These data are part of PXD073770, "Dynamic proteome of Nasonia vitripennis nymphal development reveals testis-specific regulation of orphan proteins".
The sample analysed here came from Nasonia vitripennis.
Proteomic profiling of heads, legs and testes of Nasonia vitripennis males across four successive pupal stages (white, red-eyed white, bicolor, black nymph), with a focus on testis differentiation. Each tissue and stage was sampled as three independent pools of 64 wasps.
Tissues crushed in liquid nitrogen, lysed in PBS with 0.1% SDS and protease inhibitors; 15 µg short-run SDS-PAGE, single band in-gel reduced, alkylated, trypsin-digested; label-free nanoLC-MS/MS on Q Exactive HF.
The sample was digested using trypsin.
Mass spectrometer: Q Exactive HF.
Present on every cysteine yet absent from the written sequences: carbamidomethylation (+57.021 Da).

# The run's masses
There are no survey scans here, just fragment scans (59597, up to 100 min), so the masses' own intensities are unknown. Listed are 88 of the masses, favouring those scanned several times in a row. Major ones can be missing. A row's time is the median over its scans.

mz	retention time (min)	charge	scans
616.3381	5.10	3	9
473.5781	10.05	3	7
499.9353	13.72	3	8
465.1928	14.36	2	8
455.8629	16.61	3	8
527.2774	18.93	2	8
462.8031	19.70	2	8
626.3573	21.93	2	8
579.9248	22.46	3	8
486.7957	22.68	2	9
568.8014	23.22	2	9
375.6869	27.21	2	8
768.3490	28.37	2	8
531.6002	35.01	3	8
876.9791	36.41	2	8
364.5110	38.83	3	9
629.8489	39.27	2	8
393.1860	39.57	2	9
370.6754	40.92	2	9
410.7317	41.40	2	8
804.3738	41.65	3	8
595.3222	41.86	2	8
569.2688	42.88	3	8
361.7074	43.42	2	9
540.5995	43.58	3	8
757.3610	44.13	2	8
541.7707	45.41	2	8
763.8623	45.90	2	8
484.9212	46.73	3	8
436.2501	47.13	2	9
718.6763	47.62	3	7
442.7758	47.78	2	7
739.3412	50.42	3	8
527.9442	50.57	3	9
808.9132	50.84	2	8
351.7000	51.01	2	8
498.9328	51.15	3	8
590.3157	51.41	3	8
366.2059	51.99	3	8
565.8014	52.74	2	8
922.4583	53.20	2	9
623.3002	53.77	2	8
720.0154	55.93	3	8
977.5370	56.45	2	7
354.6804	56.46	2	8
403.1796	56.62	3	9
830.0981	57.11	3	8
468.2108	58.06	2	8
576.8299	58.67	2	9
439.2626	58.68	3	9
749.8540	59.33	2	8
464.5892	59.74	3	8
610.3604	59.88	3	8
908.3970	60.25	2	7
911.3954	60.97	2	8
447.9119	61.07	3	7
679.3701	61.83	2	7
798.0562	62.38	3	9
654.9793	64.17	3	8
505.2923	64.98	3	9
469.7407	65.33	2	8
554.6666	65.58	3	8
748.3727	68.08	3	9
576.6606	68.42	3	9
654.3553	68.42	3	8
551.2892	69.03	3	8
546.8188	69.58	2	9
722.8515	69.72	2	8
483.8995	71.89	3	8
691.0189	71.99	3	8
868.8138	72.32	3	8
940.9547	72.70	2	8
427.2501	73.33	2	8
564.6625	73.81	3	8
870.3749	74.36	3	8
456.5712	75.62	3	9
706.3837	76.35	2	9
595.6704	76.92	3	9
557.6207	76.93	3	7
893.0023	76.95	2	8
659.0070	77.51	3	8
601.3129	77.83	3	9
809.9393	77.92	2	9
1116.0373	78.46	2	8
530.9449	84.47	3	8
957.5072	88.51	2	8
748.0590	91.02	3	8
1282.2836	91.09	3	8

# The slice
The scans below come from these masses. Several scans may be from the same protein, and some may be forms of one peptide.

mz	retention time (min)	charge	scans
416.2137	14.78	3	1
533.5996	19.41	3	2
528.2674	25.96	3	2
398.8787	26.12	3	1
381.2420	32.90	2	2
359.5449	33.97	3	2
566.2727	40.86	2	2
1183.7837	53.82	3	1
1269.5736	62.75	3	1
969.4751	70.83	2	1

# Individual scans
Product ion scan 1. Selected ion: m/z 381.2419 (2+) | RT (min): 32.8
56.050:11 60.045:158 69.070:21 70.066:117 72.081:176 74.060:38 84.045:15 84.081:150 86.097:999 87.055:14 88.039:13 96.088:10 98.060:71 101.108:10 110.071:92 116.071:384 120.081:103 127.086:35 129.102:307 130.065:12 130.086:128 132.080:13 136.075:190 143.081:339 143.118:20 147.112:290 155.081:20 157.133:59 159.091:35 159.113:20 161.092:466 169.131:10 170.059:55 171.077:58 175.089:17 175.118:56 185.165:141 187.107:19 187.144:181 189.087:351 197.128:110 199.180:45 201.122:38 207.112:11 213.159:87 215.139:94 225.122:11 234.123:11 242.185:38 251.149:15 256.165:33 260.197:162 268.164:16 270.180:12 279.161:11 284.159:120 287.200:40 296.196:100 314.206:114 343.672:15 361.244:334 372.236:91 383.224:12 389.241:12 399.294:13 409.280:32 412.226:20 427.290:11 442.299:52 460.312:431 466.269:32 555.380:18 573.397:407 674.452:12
Fragment ions: {"147.112": "y1", "260.197": "y2", "361.244": "y3", "460.312": "y4", "573.397": "y5", "287.200": "y5(2+)", "189.087": "b2", "129.102": "y1-H2O", "130.086": "y1-NH3", "242.185": "y2-H2O", "442.299": "y4-H2O", "555.380": "y5-H2O", "171.077": "b2-H2O", "284.159": "b3-H2O", "383.224": "b4-H2O", "60.045": "a1", "161.092": "a2", "372.236": "precursor-H2O(2+)", "185.165": "int IV-CO", "187.144": "int TI-CO", "197.128": "int TI-H2O", "201.122": "int VT", "213.159": "int IV", "215.139": "int TI", "296.196": "int TIV-H2O", "314.206": "int TIV", "427.290": "int IVTL", "72.081": "immonium V", "74.060": "immonium T", "84.081": "immonium K-NH3", "86.097": "immonium L/I", "101.108": "immonium K"}
Possible sequences:
* STIVTLK (prob. 99%)
From: Glucosidase 2 subunit beta (A0A7M7H643)

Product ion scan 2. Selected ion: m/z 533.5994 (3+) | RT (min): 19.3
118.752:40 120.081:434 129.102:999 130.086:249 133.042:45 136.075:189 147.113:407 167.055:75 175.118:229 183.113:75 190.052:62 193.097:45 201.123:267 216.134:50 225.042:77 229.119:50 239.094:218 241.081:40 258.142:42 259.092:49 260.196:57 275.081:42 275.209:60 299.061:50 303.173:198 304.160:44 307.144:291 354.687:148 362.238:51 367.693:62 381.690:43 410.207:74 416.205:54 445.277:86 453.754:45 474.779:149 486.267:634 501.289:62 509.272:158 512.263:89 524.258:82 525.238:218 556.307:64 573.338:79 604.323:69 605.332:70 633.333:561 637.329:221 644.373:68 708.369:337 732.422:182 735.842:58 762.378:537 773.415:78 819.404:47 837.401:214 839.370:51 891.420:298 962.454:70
Fragment ions: {"147.113": "y1", "275.209": "y2", "362.238": "y3", "509.272": "y4", "637.329": "y5", "708.369": "y6", "354.687": "y6(2+)", "837.401": "y7", "486.267": "b4", "633.333": "b5", "762.378": "b6", "381.690": "b6(2+)", "891.420": "b7", "962.454": "b8", "129.102": "y1-H2O", "130.086": "y1-NH3", "445.277": "y4-CH4SO", "644.373": "y6-CH4SO", "773.415": "y7-CH4SO", "819.404": "y7-H2O", "410.207": "y7-H2O(2+)", "512.263": "precursor-CH4SO(3+)", "216.134": "int SK", "241.081": "int EE-H2O", "259.092": "int EE", "120.081": "immonium F"}
Possible sequences:
* LRTDFEEAQM[+15.9949]SKK (prob. 99%)
From: Glucosidase 2 subunit beta (A0A7M7H643)

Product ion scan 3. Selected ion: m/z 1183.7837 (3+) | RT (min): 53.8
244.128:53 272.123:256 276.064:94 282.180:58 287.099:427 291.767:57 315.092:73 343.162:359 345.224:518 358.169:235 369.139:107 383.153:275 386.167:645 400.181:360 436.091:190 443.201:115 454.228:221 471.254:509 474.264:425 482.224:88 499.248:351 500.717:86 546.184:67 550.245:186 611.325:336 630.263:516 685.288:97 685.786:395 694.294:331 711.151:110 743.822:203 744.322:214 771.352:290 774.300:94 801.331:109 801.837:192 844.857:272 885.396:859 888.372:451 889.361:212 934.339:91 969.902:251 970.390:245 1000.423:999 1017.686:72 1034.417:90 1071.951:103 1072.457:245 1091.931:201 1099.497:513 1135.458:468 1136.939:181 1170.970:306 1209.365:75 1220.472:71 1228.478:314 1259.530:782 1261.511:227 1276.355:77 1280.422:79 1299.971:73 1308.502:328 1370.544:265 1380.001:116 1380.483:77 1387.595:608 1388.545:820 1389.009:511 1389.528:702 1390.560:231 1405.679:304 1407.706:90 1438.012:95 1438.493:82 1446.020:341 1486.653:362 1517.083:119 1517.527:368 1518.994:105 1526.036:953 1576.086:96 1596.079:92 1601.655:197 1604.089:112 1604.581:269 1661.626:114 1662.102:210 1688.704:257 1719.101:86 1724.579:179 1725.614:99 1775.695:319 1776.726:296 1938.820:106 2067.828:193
Fragment ions: none
Possible sequences: not identified

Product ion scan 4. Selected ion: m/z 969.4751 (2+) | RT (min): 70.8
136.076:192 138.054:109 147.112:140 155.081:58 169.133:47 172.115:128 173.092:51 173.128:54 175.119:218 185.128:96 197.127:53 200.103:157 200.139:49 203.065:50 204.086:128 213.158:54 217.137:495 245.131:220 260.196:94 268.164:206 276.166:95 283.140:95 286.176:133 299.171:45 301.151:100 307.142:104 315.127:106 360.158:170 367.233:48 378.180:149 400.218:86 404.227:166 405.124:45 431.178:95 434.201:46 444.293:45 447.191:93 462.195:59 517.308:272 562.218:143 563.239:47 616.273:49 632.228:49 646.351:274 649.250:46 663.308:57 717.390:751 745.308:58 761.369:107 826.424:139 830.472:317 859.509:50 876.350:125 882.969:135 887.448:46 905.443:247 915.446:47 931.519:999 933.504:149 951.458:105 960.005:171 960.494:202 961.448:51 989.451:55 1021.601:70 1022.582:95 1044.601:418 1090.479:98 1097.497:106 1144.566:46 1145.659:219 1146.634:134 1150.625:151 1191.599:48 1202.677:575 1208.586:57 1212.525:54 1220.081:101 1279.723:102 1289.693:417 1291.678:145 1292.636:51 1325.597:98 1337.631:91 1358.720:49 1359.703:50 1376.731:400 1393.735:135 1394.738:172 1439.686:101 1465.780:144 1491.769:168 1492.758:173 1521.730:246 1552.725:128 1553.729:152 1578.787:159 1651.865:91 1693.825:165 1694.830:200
Fragment ions: {"175.119": "y1", "276.166": "y2", "404.227": "y3", "517.308": "y4", "646.351": "y5", "717.390": "y6", "830.472": "y7", "931.519": "y8", "1044.601": "y9", "1145.659": "y10", "1202.677": "y11", "1289.693": "y12", "1376.731": "y13", "1491.769": "y14", "1578.787": "y15", "1693.825": "y16", "245.131": "b2", "360.158": "b3", "447.191": "b4", "562.218": "b5", "649.250": "b6", "1358.720": "y13-H2O", "1359.703": "y13-NH3", "876.350": "b9-H2O", "1090.479": "b11-H2O", "217.137": "a2", "185.128": "int IA", "203.065": "int DS", "268.164": "int TIA-H2O", "286.176": "int TIA", "405.124": "int DSDS", "431.178": "int LDSD", "1694.830": "y16 13C"}
Possible sequences:
* MLDSDSSGTITIAELQTR (prob. 99%)
From: Glucosidase 2 subunit beta (A0A7M7H643)

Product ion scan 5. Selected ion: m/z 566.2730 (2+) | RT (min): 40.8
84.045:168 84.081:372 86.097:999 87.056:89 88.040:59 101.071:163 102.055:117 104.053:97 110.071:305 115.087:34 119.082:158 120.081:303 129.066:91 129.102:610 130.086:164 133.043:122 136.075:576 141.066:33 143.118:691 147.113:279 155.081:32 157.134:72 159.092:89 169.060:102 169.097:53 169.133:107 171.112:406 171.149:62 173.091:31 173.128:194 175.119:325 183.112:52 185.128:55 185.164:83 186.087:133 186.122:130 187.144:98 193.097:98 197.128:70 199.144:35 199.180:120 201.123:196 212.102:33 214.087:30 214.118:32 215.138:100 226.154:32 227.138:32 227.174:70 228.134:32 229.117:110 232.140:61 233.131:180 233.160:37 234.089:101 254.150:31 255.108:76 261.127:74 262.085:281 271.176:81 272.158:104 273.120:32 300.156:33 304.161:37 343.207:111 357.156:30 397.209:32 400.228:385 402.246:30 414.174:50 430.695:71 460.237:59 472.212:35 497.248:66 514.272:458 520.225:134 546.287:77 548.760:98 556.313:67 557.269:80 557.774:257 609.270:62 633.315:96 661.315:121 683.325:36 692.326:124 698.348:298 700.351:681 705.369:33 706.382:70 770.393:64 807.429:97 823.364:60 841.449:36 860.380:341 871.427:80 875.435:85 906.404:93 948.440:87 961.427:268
Fragment ions: {"175.119": "y1", "343.207": "y3", "400.228": "y4", "514.272": "y5", "700.351": "y6", "860.380": "y7", "430.695": "y7(2+)", "961.427": "y8", "171.112": "b2", "272.158": "b3", "497.248": "y5-NH3", "683.325": "y6-NH3", "472.212": "y8-H2O(2+)", "254.150": "b3-H2O", "414.174": "b4-H2O", "143.118": "a2", "557.269": "precursor-H2O(2+)", "86.097": "immonium L/I", "87.056": "immonium N", "133.043": "immonium C(cam)", "159.092": "immonium W"}
Possible sequences:
* GLTCWNGPAR (prob. 99%)
From: Glucosidase 2 subunit beta (A0A7M7H643)

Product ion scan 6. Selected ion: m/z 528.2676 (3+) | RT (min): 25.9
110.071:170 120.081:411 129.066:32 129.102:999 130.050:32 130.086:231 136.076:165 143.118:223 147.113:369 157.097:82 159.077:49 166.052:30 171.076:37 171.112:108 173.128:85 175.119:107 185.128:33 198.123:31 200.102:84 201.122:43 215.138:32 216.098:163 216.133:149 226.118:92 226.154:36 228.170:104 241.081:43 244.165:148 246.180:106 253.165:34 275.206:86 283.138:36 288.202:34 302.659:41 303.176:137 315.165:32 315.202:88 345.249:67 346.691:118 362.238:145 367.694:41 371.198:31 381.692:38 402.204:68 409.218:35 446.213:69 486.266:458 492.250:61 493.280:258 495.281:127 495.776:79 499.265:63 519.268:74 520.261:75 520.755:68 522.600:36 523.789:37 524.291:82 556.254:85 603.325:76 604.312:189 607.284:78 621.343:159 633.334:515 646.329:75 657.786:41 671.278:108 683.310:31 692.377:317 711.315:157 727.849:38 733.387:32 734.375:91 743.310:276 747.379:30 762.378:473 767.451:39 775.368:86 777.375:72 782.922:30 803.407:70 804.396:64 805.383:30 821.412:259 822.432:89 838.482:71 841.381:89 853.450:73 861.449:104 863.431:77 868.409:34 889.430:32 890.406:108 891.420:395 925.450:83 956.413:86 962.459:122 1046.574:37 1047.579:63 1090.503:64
Compared with scan 2, the neutral mass is about 16.00 Da lighter. Recurring here: that scan's b5, b6, b6(2+), b7, b8, y1, y2 and y3. Moved by the same mass, divided by the ion's charge: that scan's y4 to 493.280, y5 to 621.343, y6 to 692.377, y6(2+) to 346.691, y7 to 821.412.
Fragment ions: {"147.113": "y1", "275.206": "y2", "362.238": "y3", "493.280": "y4", "621.343": "y5", "692.377": "y6", "346.691": "y6(2+)", "821.412": "y7", "486.266": "b4", "633.334": "b5", "762.378": "b6", "381.692": "b6(2+)", "891.420": "b7", "446.213": "b7(2+)", "962.459": "b8", "129.102": "y1-H2O", "130.086": "y1-NH3", "603.325": "y5-H2O", "604.312": "y5-NH3", "302.659": "y5-NH3(2+)", "803.407": "y7-H2O", "804.396": "y7-NH3", "402.204": "y7-H2O(2+)", "253.165": "b2-NH3", "198.123": "int SK-H2O", "200.102": "int AQ", "216.133": "int SK", "120.081": "immonium F"}
Possible sequences:
* LRTDFEEAQMSKK (prob. 99%)
From: Glucosidase 2 subunit beta (A0A7M7H643)
Probable second peptide in the scan: VGNDDKDGIDM[+15.9949]AYR (3+, m/z 528.90): b2 157.097, y1 175.119, y3 409.218, y4 556.254, y5 671.278, y7 841.381, y8 956.413

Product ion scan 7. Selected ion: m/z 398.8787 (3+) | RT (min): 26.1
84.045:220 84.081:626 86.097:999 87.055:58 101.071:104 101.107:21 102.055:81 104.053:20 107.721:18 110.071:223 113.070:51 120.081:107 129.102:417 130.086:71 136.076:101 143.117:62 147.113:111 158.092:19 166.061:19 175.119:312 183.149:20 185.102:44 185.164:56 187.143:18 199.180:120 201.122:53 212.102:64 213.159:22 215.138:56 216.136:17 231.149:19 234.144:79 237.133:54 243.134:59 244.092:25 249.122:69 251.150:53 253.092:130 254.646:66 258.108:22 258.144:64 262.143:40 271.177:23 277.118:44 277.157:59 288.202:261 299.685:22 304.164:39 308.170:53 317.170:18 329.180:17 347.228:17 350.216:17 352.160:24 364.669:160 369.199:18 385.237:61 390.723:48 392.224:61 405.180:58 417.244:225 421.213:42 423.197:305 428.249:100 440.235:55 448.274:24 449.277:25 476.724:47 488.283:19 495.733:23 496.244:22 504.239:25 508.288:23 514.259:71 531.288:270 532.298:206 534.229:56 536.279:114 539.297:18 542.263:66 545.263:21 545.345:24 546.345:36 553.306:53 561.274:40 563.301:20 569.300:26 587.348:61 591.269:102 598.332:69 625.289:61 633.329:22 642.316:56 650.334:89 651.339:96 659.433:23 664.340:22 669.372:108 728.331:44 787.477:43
Fragment ions: {"175.119": "y1", "288.202": "y2", "417.244": "y3", "531.288": "y4", "308.170": "b3", "423.197": "b4", "212.102": "b4(2+)", "536.279": "b5", "664.340": "b6", "158.092": "y1-NH3", "271.177": "y2-NH3", "514.259": "y4-NH3", "642.316": "y5-NH3", "143.117": "a2", "508.288": "a5", "352.160": "int VHD", "84.045": "immonium E-H2O", "86.097": "immonium L/I", "87.055": "immonium N", "101.071": "immonium Q", "102.055": "immonium E", "110.071": "immonium H"}
Possible sequences:
* AVHDLQNEIR (prob. 99%)
From: Glucosidase 2 subunit beta (A0A7M7H643)
Probable second peptide in the scan: KEAVISDTLSK (3+, m/z 397.56): y1 147.113, y2 234.144, b2 258.144, b3 329.180, y3 347.228, b4 428.249, y4 448.274, y5 563.301, y6 650.334

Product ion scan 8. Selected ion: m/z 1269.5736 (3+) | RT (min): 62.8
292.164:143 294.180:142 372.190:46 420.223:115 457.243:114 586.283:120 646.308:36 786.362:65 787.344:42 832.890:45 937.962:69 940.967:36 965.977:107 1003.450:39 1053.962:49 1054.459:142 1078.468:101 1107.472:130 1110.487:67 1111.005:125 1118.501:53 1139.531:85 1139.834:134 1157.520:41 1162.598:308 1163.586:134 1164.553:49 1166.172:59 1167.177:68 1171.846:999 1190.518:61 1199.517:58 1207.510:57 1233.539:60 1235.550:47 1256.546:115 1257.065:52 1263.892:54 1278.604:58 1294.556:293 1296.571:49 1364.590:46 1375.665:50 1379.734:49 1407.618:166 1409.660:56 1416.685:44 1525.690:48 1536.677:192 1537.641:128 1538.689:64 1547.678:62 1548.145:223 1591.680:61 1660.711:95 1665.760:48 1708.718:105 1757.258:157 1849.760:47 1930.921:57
Fragment ions: {"294.180": "y2", "457.243": "y3", "586.283": "y4", "786.362": "y6", "1078.468": "y8", "1207.510": "y9", "1294.556": "y10", "1407.618": "y11", "1536.677": "y12", "832.890": "y13(2+)", "1547.678": "y25(2+)", "1708.718": "y28(2+)", "1757.258": "y29(2+)", "1171.846": "y29(3+)", "292.164": "b2", "1409.660": "b12", "1199.517": "b20(2+)", "372.190": "b3-NH3", "1190.518": "b20-H2O(2+)", "420.223": "int PPPQ"}
Possible sequences:
* YKPPPQPEQQTDDTQEEEKEISEYEAEEYFK selected as M+2 (prob. 85%)
From: Glucosidase 2 subunit beta (A0A7M7H643)

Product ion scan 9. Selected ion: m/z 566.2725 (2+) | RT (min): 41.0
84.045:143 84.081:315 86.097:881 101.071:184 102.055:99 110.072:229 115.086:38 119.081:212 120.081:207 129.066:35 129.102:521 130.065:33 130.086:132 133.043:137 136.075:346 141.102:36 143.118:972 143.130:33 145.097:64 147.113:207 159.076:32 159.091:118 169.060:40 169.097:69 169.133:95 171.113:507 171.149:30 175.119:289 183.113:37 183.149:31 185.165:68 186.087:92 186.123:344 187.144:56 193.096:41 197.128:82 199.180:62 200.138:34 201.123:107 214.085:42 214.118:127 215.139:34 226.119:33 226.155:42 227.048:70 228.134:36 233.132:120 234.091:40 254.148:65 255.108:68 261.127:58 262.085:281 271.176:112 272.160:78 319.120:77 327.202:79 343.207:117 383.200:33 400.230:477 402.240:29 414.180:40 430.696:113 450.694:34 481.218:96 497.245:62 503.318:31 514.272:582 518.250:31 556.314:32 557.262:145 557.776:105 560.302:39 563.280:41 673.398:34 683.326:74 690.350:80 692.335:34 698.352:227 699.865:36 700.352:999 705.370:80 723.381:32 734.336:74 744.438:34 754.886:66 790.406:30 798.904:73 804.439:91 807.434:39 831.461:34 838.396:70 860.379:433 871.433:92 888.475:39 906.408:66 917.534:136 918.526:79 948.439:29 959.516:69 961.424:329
Same precursor as scan 5 and at about the same time. The peaks in common include that scan's y1, y3, y4, y5, y6, y7, y7(2+) and y8.
Fragment ions: {"175.119": "y1", "343.207": "y3", "400.230": "y4", "514.272": "y5", "700.352": "y6", "860.379": "y7", "430.696": "y7(2+)", "961.424": "y8", "481.218": "y8(2+)", "171.113": "b2", "272.160": "b3", "383.200": "y4-NH3", "497.245": "y5-NH3", "683.326": "y6-NH3", "254.148": "b3-H2O", "414.180": "b4-H2O", "143.118": "a2", "557.262": "precursor-H2O(2+)", "141.102": "int PA-CO", "169.097": "int PA", "187.144": "int LT-CO", "197.128": "int LT-H2O", "215.139": "int LT", "226.119": "int GPA", "234.091": "int TC-CO", "262.085": "int TC", "86.097": "immonium L/I", "133.043": "immonium C(cam)", "159.091": "immonium W"}
Possible sequences:
* GLTCWNGPAR (prob. 99%)
From: Glucosidase 2 subunit beta (A0A7M7H643)

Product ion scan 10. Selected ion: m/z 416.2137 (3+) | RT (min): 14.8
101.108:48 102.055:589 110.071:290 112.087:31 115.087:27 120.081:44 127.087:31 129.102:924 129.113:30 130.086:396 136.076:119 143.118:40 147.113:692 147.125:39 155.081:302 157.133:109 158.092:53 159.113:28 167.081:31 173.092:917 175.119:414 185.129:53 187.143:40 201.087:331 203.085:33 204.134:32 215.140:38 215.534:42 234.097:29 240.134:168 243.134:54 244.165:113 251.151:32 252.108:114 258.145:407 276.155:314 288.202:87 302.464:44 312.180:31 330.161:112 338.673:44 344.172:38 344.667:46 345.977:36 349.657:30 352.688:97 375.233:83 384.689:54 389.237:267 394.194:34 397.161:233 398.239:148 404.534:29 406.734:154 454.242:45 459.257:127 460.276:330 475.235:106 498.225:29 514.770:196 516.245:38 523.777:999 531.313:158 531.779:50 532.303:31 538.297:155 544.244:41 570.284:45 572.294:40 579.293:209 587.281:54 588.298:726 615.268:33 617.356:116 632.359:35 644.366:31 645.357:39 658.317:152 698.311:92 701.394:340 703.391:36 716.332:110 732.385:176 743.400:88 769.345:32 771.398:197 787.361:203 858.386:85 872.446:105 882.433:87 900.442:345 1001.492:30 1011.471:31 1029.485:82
Fragment ions: {"147.113": "y1", "276.155": "y2", "389.237": "y3", "460.276": "y4", "531.313": "y5", "632.359": "y6", "459.257": "y8(2+)", "523.777": "y9(2+)", "588.298": "y10(2+)", "201.087": "b2", "615.268": "b5", "787.361": "b7", "858.386": "b8", "129.102": "y1-H2O", "130.086": "y1-NH3", "258.145": "y2-H2O", "743.400": "y7-H2O", "514.770": "y9-H2O(2+)", "579.293": "y10-H2O(2+)", "698.311": "b6-H2O", "349.657": "b6-H2O(2+)", "769.345": "b7-H2O", "173.092": "a2", "587.281": "a5", "157.133": "int AL-CO", "185.129": "int AL", "215.140": "int LE-CO", "243.134": "int LE", "101.108": "immonium K", "102.055": "immonium E", "112.087": "immonium R-NH3", "129.113": "immonium R"}
Possible sequences:
* AEERETAALEK (prob. 99%)
From: Glucosidase 2 subunit beta (A0A7M7H643)

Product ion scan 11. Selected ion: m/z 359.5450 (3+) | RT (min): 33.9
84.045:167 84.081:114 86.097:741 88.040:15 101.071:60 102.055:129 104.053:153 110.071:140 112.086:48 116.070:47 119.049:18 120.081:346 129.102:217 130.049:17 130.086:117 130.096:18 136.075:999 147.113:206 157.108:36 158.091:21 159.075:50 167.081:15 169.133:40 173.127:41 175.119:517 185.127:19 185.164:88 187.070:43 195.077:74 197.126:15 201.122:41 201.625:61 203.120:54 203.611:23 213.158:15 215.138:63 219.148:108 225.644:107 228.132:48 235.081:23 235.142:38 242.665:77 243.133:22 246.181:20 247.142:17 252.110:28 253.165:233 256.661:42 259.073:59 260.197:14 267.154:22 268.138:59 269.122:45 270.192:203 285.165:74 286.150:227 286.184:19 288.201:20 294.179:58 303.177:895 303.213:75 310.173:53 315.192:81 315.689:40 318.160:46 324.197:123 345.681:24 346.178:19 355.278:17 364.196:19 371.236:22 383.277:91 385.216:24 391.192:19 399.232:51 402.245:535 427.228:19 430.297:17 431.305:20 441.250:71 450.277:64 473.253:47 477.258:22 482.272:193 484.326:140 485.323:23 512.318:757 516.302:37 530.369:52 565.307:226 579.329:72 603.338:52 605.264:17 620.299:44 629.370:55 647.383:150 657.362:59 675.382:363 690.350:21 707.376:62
Fragment ions: {"175.119": "y1", "303.177": "y2", "402.245": "y3", "201.625": "y3(2+)", "565.307": "y4", "482.272": "y7(2+)", "270.192": "b2", "383.277": "b3", "512.318": "b4", "256.661": "b4(2+)", "675.382": "b5", "157.108": "y1-H2O", "158.091": "y1-NH3", "285.165": "y2-H2O", "286.150": "y2-NH3", "385.216": "y3-NH3", "253.165": "b2-NH3", "355.278": "a3", "484.326": "a4", "647.383": "a5", "215.138": "int LE-CO", "228.132": "int VQ", "243.133": "int LE", "399.232": "int RLE", "84.045": "immonium E-H2O", "86.097": "immonium L/I", "101.071": "immonium Q", "102.055": "immonium E", "112.086": "immonium R-NH3", "136.075": "immonium Y"}
Possible sequences:
* IRLEYVQR (prob. 99%)
From: Glucosidase 2 subunit beta (A0A7M7H643)

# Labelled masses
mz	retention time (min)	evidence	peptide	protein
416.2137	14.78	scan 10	AEERETAALEK	Glucosidase 2 subunit beta (A0A7M7H643)
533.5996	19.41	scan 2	LRTDFEEAQM[+15.9949]SKK	Glucosidase 2 subunit beta (A0A7M7H643)
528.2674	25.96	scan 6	LRTDFEEAQMSKK	Glucosidase 2 subunit beta (A0A7M7H643)
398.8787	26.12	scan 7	AVHDLQNEIR	Glucosidase 2 subunit beta (A0A7M7H643)
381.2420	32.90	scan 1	STIVTLK	Glucosidase 2 subunit beta (A0A7M7H643)
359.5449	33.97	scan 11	IRLEYVQR	Glucosidase 2 subunit beta (A0A7M7H643)
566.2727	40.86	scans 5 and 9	GLTCWNGPAR	Glucosidase 2 subunit beta (A0A7M7H643)
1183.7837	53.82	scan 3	unassigned	-
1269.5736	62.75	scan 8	YKPPPQPEQQTDDTQEEEKEISEYEAEEYFK selected as M+2	Glucosidase 2 subunit beta (A0A7M7H643)
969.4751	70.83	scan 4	MLDSDSSGTITIAELQTR	Glucosidase 2 subunit beta (A0A7M7H643)

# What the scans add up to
- Scans 1, 2, 4, 5, 6, 7, 8, 9, 10 and 11: 8 peptides of Glucosidase 2 subunit beta (A0A7M7H643). These scans cover residues 154-161, 176-188, 197-256, 397-406 and 483-499 of its 540 residues.